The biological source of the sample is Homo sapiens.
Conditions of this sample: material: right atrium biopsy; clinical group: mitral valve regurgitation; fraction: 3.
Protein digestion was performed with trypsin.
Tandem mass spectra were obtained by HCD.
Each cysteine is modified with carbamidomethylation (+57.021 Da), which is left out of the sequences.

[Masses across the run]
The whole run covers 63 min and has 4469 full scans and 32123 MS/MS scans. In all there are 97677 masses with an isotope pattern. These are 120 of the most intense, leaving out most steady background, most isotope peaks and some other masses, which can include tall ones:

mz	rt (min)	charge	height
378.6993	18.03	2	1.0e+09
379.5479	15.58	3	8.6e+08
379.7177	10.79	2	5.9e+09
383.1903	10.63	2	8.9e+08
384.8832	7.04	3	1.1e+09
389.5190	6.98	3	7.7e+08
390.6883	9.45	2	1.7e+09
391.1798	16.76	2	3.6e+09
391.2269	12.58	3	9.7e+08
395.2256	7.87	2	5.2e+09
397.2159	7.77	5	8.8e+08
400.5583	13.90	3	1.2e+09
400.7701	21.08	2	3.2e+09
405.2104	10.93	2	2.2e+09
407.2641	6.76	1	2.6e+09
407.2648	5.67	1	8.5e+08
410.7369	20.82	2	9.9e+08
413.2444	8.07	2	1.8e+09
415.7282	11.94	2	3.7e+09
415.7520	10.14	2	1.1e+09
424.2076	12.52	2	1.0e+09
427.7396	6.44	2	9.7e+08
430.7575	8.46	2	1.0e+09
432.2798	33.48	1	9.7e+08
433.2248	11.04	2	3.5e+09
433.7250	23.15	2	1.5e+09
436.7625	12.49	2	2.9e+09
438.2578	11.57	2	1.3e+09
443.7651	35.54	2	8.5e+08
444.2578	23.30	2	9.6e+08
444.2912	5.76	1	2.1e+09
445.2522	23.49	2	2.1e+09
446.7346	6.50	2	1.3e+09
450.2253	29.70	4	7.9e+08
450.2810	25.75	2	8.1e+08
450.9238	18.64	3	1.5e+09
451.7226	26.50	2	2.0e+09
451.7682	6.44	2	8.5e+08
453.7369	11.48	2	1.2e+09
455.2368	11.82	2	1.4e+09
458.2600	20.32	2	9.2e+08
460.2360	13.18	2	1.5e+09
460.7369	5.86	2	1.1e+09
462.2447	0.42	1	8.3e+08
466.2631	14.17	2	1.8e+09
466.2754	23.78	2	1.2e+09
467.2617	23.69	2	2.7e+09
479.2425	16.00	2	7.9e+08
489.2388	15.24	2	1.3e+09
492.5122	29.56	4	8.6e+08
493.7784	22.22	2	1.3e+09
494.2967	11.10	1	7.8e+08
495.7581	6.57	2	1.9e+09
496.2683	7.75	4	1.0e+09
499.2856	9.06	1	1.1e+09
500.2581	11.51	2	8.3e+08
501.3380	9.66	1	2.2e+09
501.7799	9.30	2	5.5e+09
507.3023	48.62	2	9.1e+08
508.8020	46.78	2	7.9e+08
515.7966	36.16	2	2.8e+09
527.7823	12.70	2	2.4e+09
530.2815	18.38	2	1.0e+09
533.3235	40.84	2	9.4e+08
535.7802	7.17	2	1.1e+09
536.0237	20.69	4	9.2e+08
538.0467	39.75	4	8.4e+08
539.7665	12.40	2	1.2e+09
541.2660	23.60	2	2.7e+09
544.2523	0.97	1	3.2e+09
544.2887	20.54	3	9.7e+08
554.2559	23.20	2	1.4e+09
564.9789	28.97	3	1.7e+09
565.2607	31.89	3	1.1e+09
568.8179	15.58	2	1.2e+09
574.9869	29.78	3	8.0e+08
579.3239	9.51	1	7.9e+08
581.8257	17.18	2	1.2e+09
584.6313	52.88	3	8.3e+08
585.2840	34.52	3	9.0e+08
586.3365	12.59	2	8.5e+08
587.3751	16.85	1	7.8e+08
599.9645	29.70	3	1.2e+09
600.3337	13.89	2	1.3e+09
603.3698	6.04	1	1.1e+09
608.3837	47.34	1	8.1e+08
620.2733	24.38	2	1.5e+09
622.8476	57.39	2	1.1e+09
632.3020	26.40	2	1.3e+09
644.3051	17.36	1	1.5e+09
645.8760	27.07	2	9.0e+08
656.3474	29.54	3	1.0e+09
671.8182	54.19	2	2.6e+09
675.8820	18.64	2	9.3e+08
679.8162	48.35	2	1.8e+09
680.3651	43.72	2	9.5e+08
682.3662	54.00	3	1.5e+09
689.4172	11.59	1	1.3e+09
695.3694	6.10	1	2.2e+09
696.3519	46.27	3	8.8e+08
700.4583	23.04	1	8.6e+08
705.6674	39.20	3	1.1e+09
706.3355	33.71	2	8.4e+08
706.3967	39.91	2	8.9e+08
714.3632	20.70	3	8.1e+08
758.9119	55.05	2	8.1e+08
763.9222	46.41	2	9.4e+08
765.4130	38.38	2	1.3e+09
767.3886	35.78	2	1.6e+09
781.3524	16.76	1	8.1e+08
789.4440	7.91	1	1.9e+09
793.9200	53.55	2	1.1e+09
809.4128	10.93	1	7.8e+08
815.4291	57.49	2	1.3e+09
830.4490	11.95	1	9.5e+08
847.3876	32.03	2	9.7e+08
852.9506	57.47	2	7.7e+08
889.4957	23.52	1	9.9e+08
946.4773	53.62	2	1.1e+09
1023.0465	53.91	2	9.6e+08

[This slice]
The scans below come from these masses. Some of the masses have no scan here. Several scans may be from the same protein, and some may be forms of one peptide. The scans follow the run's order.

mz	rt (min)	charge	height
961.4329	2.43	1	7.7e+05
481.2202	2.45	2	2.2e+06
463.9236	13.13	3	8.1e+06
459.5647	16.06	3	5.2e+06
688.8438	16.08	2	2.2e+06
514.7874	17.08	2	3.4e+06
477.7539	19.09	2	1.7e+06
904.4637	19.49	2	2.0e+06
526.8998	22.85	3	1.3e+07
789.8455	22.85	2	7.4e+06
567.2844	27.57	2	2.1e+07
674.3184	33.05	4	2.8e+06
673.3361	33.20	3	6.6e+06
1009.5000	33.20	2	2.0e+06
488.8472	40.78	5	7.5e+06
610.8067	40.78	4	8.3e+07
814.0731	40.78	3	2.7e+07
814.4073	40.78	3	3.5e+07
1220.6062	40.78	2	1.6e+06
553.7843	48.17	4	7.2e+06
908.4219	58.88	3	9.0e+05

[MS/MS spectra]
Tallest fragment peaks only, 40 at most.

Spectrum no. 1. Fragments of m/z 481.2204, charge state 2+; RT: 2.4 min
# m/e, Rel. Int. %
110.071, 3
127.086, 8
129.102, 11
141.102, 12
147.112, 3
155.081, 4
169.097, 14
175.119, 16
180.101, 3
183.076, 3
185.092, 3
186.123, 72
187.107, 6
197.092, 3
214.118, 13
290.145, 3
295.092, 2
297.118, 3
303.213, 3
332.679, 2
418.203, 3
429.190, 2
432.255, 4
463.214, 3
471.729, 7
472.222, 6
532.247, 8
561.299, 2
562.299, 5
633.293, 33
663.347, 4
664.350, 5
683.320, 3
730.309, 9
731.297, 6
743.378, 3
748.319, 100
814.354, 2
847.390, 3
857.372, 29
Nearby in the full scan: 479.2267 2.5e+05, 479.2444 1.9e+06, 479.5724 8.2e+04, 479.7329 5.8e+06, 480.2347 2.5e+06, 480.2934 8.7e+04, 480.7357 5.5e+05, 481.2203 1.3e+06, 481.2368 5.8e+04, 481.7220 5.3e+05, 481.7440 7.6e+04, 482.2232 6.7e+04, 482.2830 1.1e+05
Peptide matches:
  NVDTNQDR (near certain, 99%)
Protein: Nucleobindin-1 (NUCB1, Q02818)
Peak assignments: y1 at 175.119, y2 at 290.145, y3 at 418.203, y4 at 532.247, y5 at 633.293, y6 at 748.319, y7 at 847.390, b2 at 214.118, y6-H2O at 730.309, y6-NH3 at 731.297, b2-NH3 at 197.092, a2 at 186.123

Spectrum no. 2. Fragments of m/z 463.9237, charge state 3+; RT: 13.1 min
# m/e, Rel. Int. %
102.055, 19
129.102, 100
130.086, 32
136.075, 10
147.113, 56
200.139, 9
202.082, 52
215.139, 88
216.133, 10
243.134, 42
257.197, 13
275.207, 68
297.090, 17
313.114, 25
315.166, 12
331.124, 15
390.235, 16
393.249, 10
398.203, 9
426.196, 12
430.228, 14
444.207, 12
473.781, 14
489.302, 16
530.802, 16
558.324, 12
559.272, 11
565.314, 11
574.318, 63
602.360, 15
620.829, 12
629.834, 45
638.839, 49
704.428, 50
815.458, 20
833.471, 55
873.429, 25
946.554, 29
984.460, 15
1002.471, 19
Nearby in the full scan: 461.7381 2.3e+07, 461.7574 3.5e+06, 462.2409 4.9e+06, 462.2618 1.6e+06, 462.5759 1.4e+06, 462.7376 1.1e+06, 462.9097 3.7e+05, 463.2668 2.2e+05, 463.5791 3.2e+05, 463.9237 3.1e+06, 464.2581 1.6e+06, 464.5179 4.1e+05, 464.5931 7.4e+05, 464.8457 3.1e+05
Peptide matches:
  IESNLESKVDKK (near certain, 99%)
Protein: Reticulon-4 (RTN4, Q9NQC3)
Peak assignments: y1 at 147.113, y2 at 275.207, y3 at 390.235, y4 at 489.302, y6 at 704.428, y7 at 833.471, y8 at 946.554, y8++ at 473.781, y9++ at 530.802, y10++ at 574.318, y11++ at 638.839, b2 at 243.134, b4 at 444.207, y1-H2O at 129.102, y1-NH3 at 130.086, y2-H2O at 257.197, y7-H2O at 815.458, y10-H2O++ at 565.314, y11-H2O++ at 629.834, b4-H2O at 426.196, a2 at 215.139, internal-SN at 202.082, internal-SK at 216.133, internal-ESN-H2O at 313.114, internal-SNL at 315.166, internal-ESN at 331.124, internal-SKVD at 430.228, Imm-E at 102.055

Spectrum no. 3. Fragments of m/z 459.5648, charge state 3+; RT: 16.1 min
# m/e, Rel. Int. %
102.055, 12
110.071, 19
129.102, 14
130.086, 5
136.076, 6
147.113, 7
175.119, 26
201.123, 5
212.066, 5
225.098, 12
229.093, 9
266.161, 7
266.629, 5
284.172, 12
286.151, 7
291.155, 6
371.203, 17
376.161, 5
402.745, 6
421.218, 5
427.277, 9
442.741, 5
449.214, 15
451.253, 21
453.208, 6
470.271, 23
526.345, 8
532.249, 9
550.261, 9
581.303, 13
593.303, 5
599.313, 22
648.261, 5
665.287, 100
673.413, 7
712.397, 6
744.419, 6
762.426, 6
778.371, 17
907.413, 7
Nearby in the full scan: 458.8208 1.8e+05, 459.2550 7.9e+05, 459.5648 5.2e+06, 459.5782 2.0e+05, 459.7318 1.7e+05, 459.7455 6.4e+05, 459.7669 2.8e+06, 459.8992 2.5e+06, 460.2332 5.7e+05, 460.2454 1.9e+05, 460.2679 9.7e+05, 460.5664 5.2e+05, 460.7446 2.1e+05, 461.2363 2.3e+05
Peptide matches:
  REYTDLEVSHK (near certain, 99%)
Protein: Reticulon-4 (RTN4, Q9NQC3)
Peak assignments: y1 at 147.113, y2 at 284.172, y3 at 371.203, y4 at 470.271, y5 at 599.313, y6 at 712.397, b2 at 286.151, b3 at 449.214, b4 at 550.261, b5 at 665.287, b6 at 778.371, b7 at 907.413, y1-H2O at 129.102, y1-NH3 at 130.086, y2-H2O at 266.161, y5-H2O at 581.303, y5-H2O++ at 291.155, b4-H2O at 532.249, b4-H2O++ at 266.629, b5-NH3 at 648.261, a3 at 421.218, internal-SH at 225.098, internal-EVSH at 453.208, Imm-E at 102.055, Imm-H at 110.071, Imm-Y at 136.076

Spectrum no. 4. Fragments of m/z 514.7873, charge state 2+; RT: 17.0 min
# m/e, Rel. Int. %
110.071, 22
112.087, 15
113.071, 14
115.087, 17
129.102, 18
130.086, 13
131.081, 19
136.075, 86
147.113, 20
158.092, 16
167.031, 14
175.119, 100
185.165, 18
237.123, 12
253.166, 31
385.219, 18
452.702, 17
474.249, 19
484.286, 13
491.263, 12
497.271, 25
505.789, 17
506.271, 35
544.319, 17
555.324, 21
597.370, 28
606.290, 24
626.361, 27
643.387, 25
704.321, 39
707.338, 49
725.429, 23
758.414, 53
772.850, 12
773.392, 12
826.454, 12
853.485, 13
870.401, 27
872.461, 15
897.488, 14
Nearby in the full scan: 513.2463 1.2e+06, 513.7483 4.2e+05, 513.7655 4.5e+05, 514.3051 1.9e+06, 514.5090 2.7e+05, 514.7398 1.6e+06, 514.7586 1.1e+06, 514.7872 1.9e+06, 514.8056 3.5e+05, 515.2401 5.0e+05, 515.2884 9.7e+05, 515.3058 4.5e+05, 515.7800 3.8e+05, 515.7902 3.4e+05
Peptide matches:
  RVAVEAPMR (near certain, 99%)
Protein: Reticulon-4 (RTN4, Q9NQC3)
Peak assignments: y1 at 175.119, y4 at 474.249, y7 at 773.392, y8 at 872.461, b5 at 555.324, b6 at 626.361, y1-NH3 at 158.092, p-NH3++ at 506.271, Imm-R-NH3 at 112.087
Likely also present: GTYTDCAIK, 2+, precursor 514.74. Ions: y1 at 147.113, y4 at 491.263, y5 at 606.290, y6 at 707.338, y7 at 870.401

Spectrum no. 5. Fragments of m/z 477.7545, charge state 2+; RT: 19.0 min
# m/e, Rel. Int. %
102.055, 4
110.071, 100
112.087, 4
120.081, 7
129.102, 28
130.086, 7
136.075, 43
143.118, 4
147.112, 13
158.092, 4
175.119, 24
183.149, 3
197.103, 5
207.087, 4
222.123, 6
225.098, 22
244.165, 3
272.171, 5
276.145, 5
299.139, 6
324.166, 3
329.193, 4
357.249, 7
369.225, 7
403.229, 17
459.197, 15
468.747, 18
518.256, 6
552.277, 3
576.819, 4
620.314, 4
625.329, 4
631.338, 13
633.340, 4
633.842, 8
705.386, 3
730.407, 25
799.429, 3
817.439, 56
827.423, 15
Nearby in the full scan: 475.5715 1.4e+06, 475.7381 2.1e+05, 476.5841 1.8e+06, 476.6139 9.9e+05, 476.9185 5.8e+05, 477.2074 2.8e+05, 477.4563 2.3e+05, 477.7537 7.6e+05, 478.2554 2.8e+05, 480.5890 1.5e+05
Peptide matches:
  HSVLDVER (near certain, 99%)
Protein: Tubulinyl-Tyr carboxypeptidase 1 (VASH1, Q7L8A9)
Peak assignments: y1 at 175.119, y3 at 403.229, y4 at 518.256, y5 at 631.338, y6 at 730.407, y7 at 817.439, b2 at 225.098, b3 at 324.166, b5 at 552.277, y1-NH3 at 158.092, y7-H2O at 799.429, b2-H2O at 207.087, b6-H2O at 633.340, a2 at 197.103, p-H2O++ at 468.747, Imm-E at 102.055, Imm-H at 110.071, Imm-R-NH3 at 112.087

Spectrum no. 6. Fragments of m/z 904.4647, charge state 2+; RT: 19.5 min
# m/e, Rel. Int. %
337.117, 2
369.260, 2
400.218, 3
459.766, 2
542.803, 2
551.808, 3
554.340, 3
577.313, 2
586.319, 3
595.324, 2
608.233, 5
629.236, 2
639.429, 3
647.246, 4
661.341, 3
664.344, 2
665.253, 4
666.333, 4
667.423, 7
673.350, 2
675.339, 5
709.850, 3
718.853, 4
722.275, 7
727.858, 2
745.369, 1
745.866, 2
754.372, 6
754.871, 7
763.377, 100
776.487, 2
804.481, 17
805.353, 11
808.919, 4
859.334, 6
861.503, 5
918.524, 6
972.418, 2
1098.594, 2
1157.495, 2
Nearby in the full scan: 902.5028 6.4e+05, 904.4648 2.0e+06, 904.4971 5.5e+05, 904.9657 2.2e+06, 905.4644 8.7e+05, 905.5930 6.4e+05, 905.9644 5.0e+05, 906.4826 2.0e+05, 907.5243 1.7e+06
Peptide matches: unknown

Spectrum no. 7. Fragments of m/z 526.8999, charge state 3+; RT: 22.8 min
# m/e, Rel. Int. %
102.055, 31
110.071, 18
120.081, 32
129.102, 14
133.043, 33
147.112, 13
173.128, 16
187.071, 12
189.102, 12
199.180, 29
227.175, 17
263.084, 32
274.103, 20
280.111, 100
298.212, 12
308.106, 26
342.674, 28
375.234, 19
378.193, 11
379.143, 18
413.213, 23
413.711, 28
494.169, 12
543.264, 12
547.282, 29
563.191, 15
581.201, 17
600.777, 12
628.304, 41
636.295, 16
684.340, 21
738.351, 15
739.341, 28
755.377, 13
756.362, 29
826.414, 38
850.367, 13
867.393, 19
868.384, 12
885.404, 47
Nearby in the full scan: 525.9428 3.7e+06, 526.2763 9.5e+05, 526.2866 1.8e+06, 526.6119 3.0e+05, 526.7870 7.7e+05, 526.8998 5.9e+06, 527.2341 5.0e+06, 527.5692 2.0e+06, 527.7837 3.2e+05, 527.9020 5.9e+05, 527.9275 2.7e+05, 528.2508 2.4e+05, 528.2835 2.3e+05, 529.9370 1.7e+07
Peptide matches:
  CFADSLEQTNHEK (near certain, 99%)
Protein: Reticulon-4 (RTN4, Q9NQC3)
Peak assignments: y1 at 147.112, y3 at 413.213, y5 at 628.304, y6 at 756.362, y7 at 885.404, y9++ at 543.264, y10++ at 600.777, y11++ at 636.295, b2 at 308.106, b3 at 379.143, b4 at 494.169, b5 at 581.201, y1-H2O at 129.102, y6-H2O at 738.351, y6-NH3 at 739.341, y7-H2O at 867.393, y7-NH3 at 868.384, b5-H2O at 563.191, a1 at 133.043, a2 at 280.111, internal-AD at 187.071, internal-ADS at 274.103, Imm-E at 102.055, Imm-H at 110.071, Imm-F at 120.081

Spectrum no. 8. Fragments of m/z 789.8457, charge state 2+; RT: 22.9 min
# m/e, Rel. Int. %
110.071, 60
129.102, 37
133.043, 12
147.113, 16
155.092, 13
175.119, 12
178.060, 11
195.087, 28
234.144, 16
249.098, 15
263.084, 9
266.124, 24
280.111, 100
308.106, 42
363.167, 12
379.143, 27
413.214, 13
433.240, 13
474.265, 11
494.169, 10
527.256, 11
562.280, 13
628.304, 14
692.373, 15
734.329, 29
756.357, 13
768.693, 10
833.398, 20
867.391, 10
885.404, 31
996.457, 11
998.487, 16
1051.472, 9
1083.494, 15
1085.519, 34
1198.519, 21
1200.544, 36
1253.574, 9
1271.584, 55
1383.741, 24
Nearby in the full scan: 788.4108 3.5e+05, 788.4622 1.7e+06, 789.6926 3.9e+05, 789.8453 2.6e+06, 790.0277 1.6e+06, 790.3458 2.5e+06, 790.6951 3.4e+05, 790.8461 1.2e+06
Same neutral mass as scan 7, at another charge and at about the same time. Shared peaks include scan 7's b2, b3, b4, y1, y3, y5, y6 and y7.
Peptide matches:
  CFADSLEQTNHEK (near certain, 99%)
Protein: Reticulon-4 (RTN4, Q9NQC3)
Peak assignments: y1 at 147.113, y3 at 413.214, y4 at 527.256, y5 at 628.304, y6 at 756.357, y7 at 885.404, y8 at 998.487, y9 at 1085.519, y10 at 1200.544, y11 at 1271.584, b2 at 308.106, b3 at 379.143, b4 at 494.169, y1-H2O at 129.102, y7-H2O at 867.391, y11-H2O at 1253.574, a1 at 133.043, a2 at 280.111, Imm-H at 110.071
Likely also present: HQGVM(ox)VGMGQKDSYVGDEAQSK, 3+, precursor 789.69. Ions: y2 at 234.144, b2 at 266.124, y4 at 433.240, y5 at 562.280, y7 at 734.329, y8 at 833.398, y9 at 996.457, y10 at 1083.494, y11 at 1198.519

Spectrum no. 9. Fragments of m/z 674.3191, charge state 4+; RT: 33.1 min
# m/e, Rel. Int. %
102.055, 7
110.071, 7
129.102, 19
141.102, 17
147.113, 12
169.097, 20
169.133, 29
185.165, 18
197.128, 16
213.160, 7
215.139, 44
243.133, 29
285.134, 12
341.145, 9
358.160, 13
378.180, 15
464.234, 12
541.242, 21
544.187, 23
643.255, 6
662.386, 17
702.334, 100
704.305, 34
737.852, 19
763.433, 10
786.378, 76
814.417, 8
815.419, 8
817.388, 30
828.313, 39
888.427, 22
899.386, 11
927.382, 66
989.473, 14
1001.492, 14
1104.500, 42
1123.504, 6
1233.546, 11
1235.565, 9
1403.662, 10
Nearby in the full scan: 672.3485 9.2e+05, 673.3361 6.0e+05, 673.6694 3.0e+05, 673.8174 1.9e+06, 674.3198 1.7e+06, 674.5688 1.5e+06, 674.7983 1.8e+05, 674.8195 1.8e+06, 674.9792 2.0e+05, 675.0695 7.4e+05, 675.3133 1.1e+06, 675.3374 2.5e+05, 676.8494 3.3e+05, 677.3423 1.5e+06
Peptide matches:
  FHPDTDDVPVPAPAGDQKEVDTSEK (very likely, 90%)
Protein: Nucleobindin-1 (NUCB1, Q02818)
Peak assignments: y1 at 147.113, y4 at 464.234, y11 at 1235.565, y13 at 1403.662, y13++ at 702.334, y14++ at 737.852, y15++ at 786.378, b2 at 285.134, b7 at 828.313, b8 at 927.382, b10 at 1123.504, y1-H2O at 129.102, a8 at 899.386, internal-PA-CO at 141.102, internal-PA at 169.097, internal-VP-CO at 169.133, internal-VP at 197.128, internal-PAGD at 341.145, internal-PDTDD at 544.187, internal-PDTDDV at 643.255, Imm-E at 102.055, Imm-H at 110.071

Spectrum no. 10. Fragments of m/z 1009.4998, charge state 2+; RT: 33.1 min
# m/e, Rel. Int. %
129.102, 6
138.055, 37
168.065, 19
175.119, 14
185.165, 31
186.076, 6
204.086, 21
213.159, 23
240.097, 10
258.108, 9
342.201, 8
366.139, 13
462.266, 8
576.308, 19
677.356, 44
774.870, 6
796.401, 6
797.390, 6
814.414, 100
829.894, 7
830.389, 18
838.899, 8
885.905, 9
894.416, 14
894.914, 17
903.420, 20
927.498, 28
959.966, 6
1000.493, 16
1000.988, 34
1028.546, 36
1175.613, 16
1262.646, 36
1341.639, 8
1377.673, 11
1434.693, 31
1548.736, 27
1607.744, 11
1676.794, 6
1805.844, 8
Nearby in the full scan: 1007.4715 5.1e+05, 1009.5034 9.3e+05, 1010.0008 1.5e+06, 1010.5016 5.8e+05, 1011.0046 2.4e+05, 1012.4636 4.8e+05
Peptide matches:
  VIEQNGDSFTIHTNSSLR (near certain, 99%)
Protein: Retinoid-binding protein 7 (RBP7, Q96R05)
Peak assignments: y1 at 175.119, y4 at 462.266, y5 at 576.308, y6 at 677.356, y7 at 814.414, y8 at 927.498, y9 at 1028.546, y10 at 1175.613, y11 at 1262.646, y12 at 1377.673, y13 at 1434.693, y14 at 1548.736, y14++ at 774.870, y15 at 1676.794, y15++ at 838.899, y16 at 1805.844, y16++ at 903.420, y17++ at 959.966, b2 at 213.159, b3 at 342.201, b12 at 1341.639, y7-H2O at 796.401, y7-NH3 at 797.390, y15-H2O++ at 829.894, y15-NH3++ at 830.389, y16-H2O++ at 894.416, y16-NH3++ at 894.914, a2 at 185.165, p-H2O++ at 1000.493, p-NH3++ at 1000.988, internal-EQ-H2O at 240.097, internal-EQ at 258.108

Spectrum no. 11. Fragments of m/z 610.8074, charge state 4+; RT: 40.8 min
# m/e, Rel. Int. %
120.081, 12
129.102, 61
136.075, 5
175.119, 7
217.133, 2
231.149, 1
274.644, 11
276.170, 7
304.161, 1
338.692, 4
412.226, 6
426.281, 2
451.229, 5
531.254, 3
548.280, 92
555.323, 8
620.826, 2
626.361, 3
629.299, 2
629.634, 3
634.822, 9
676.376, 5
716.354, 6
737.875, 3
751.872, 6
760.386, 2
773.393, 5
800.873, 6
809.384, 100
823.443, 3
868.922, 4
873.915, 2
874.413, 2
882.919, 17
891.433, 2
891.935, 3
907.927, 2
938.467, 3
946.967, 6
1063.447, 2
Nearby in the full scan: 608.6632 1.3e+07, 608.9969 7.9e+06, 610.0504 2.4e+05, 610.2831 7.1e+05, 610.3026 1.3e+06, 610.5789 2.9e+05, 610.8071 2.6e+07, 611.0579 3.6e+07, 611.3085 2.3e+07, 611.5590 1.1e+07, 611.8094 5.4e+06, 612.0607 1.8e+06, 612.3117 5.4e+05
Compared with scan 4, the neutral mass is about 1411.64 Da heavier. Recurring here: that scan's b5, b6 and y1.
Peptide matches:
  RVAVEAPMREEYADFKPFER (near certain, 99%)
Protein: Reticulon-4 (RTN4, Q9NQC3)
Peak assignments: y1 at 175.119, y2 at 304.161, y3 at 451.229, y4 at 548.280, y4++ at 274.644, y5 at 676.376, y5++ at 338.692, y6 at 823.443, y6++ at 412.226, y7 at 938.467, y14++ at 907.927, y15+++ at 629.299, b4 at 426.281, b5 at 555.323, b6 at 626.361, b11++ at 634.822, b12++ at 716.354, b13++ at 751.872, b14++ at 809.384, b15++ at 882.919, b16++ at 946.967, y4-NH3 at 531.254, b2-NH3++ at 120.081, b14-NH3++ at 800.873, b15-H2O++ at 873.915, b15-NH3++ at 874.413, internal-FK at 276.170, Imm-Y at 136.075, y15+++ isotope at 629.634

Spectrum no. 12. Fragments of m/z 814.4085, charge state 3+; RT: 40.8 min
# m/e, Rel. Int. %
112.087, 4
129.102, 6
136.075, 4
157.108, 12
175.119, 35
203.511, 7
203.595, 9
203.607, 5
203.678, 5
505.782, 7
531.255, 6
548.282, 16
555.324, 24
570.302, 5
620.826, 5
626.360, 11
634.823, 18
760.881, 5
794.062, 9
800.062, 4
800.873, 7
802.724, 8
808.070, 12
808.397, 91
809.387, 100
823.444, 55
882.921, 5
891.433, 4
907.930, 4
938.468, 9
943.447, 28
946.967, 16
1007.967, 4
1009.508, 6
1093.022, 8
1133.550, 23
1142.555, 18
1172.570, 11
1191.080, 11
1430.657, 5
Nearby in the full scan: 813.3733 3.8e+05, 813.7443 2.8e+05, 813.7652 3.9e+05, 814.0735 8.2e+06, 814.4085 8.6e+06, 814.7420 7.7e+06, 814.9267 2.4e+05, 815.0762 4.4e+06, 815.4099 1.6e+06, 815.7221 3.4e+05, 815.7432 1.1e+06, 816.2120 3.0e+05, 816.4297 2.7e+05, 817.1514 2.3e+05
Peptide matches:
  RVAVEAPMREEYADFKPFER selected as M+1 (near certain, 99%)
Protein: Reticulon-4 (RTN4, Q9NQC3)
Peak assignments: y1 at 175.119, y4 at 548.282, y6 at 823.444, y7 at 938.468, y8 at 1009.508, y9 at 1172.570, y11 at 1430.657, y14++ at 907.930, y15++ at 943.447, y16++ at 1007.967, y18++ at 1093.022, y19++ at 1142.555, b5 at 555.324, b6 at 626.360, b9++ at 505.782, b10++ at 570.302, b11++ at 634.823, b14++ at 809.387, b15++ at 882.921, b16++ at 946.967, b19++ at 1133.550, y1-H2O at 157.108, y4-NH3 at 531.255, b14-NH3++ at 800.873, p-H2O+++ at 808.070, p-NH3+++ at 808.397, Imm-R-NH3 at 112.087, Imm-Y at 136.075

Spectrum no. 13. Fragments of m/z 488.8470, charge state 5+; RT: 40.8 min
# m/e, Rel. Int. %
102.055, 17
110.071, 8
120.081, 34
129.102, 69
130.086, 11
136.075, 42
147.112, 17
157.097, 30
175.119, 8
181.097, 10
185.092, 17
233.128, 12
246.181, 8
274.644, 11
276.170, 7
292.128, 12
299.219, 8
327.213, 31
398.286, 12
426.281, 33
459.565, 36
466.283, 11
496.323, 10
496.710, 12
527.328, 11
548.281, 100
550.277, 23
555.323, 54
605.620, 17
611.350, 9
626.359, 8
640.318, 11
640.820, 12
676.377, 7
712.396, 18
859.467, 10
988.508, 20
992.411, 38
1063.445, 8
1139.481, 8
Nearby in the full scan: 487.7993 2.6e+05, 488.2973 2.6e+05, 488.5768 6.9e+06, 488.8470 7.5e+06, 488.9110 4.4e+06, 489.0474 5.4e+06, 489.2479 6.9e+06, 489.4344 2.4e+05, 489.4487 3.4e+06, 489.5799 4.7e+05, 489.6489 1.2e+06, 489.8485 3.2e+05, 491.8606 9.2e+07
The same neutral mass as scan 11, at another charge and at about the same time. Shared peaks include scan 11's b4, b5, b6, y1, y4, y4++ and y5.
Peptide matches:
  RVAVEAPMREEYADFKPFER (very likely, 90%)
Protein: Reticulon-4 (RTN4, Q9NQC3)
Peak assignments: y1 at 175.119, y4 at 548.281, y4++ at 274.644, y5 at 676.377, y14+++ at 605.620, b3 at 327.213, b4 at 426.281, b5 at 555.323, b6 at 626.359, b2-NH3++ at 120.081, a3 at 299.219, a4 at 398.286, a5 at 527.328, internal-FK at 276.170, Imm-E at 102.055, Imm-Y at 136.075
Likely also present: SPYQEFTDHLVK, 3+, precursor 488.58. Ions: y1 at 147.112, b2 at 185.092, y2 at 246.181, y4 at 496.323, y5 at 611.350, y6 at 712.396, y7 at 859.467, y8 at 988.508

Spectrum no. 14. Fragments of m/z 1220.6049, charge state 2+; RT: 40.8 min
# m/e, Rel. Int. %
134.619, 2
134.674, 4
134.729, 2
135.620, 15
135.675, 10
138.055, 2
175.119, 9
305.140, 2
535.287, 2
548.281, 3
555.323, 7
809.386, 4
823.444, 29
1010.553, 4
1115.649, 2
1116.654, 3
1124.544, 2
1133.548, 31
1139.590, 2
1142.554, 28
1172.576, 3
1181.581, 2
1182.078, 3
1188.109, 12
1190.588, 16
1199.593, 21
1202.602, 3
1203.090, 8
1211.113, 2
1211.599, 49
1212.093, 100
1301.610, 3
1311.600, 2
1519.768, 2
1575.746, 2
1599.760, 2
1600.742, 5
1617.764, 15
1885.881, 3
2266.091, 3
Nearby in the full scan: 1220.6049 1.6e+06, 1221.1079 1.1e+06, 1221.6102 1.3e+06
The same neutral mass as scan 13, in a different charge state and at about the same time. Shared peaks include scan 13's b5, y1 and y4.
Peptide matches:
  RVAVEAPMREEYADFKPFER (very likely, 90%)
Protein: Reticulon-4 (RTN4, Q9NQC3)
Peak assignments: y1 at 175.119, y4 at 548.281, y6 at 823.444, y9 at 1172.576, y10 at 1301.610, y15 at 1885.881, y19++ at 1142.554, b5 at 555.323, b9 at 1010.553, b10 at 1139.590, b14 at 1617.764, b14++ at 809.386, b19 at 2266.091, b19++ at 1133.548, b14-H2O at 1599.760, b14-NH3 at 1600.742, b19-H2O++ at 1124.544, p-H2O++ at 1211.599, p-NH3++ at 1212.093

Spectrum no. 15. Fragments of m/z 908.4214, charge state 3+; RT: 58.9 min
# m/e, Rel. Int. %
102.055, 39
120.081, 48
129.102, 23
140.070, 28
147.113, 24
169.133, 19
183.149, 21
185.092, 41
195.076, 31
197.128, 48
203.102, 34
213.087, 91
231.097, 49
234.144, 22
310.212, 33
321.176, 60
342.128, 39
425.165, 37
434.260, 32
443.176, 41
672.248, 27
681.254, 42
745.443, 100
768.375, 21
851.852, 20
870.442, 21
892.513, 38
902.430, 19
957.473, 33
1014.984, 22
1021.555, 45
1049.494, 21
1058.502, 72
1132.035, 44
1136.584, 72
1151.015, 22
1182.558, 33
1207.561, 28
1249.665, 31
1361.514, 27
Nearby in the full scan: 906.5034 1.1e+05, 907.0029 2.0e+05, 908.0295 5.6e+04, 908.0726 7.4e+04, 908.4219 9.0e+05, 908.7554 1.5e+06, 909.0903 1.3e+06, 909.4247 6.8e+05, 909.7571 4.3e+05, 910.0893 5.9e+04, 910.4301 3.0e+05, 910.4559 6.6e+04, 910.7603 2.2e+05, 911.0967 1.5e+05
Peptide matches:
  ETETFSDSSPIEIIDEFPTLISSK with a calcium ion in place of two protons (+37.947 Da); the site is not settled (very likely, 90%)
Protein: Reticulon-4 (RTN4, Q9NQC3)
Peak assignments: y1 at 147.113, y2 at 234.144, y3 at 321.176, y4 at 434.260, y7 at 745.443, y8 at 892.513, y9 at 1021.555, y10 at 1136.584, y11 at 1249.665, y15++ at 870.442, y17++ at 957.473, y18++ at 1014.984, y19++ at 1058.502, y20++ at 1132.035, y21++ at 1182.558, b2 at 231.097, b12 at 1361.514, y1-H2O at 129.102, y19-H2O++ at 1049.494, b2-H2O at 213.087, b3-H2O at 342.128, b4-H2O at 443.176, a1 at 102.055, a2 at 203.102, internal-SP at 185.092, Imm-F at 120.081

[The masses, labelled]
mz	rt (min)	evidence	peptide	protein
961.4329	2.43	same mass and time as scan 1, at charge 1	NVDTNQDR	NUCB1
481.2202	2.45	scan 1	NVDTNQDR	NUCB1
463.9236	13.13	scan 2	IESNLESKVDKK	RTN4
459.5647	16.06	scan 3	REYTDLEVSHK	RTN4
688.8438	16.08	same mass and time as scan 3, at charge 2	REYTDLEVSHK	RTN4
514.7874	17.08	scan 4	RVAVEAPMR	RTN4
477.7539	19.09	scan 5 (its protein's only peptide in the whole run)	HSVLDVER	VASH1 (rests on one peptide)
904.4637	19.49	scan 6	no label	-
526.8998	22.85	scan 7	CFADSLEQTNHEK	RTN4
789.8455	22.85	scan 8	CFADSLEQTNHEK	RTN4
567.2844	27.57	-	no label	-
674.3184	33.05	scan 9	FHPDTDDVPVPAPAGDQKEVDTSEK	NUCB1
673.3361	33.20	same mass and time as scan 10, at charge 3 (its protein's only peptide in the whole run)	VIEQNGDSFTIHTNSSLR	RBP7 (rests on one peptide)
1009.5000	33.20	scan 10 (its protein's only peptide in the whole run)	VIEQNGDSFTIHTNSSLR	RBP7 (rests on one peptide)
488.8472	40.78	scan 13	RVAVEAPMREEYADFKPFER	RTN4
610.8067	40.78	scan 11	RVAVEAPMREEYADFKPFER	RTN4
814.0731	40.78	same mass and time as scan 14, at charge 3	RVAVEAPMREEYADFKPFER	RTN4
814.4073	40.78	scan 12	RVAVEAPMREEYADFKPFER selected as M+1	RTN4
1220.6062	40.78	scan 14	RVAVEAPMREEYADFKPFER	RTN4
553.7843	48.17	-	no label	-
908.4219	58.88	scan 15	ETETFSDSSPIEIIDEFPTLISSK with a calcium ion in place of two protons (+37.947 Da) (unlocalised)	RTN4

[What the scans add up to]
- Scans 1 and 9: 2 peptides of Nucleobindin-1 (NUCB1, Q02818). These scans cover residues 303-310 and 422-446 of its 461 residues.
- Scans 2, 3, 4, 7, 8, 11, 12, 13, 14 and 15: 6 peptides of Reticulon-4 (RTN4, Q9NQC3). These scans cover residues 373-392, 412-436, 855-878 and 887-897 of its 1192 residues.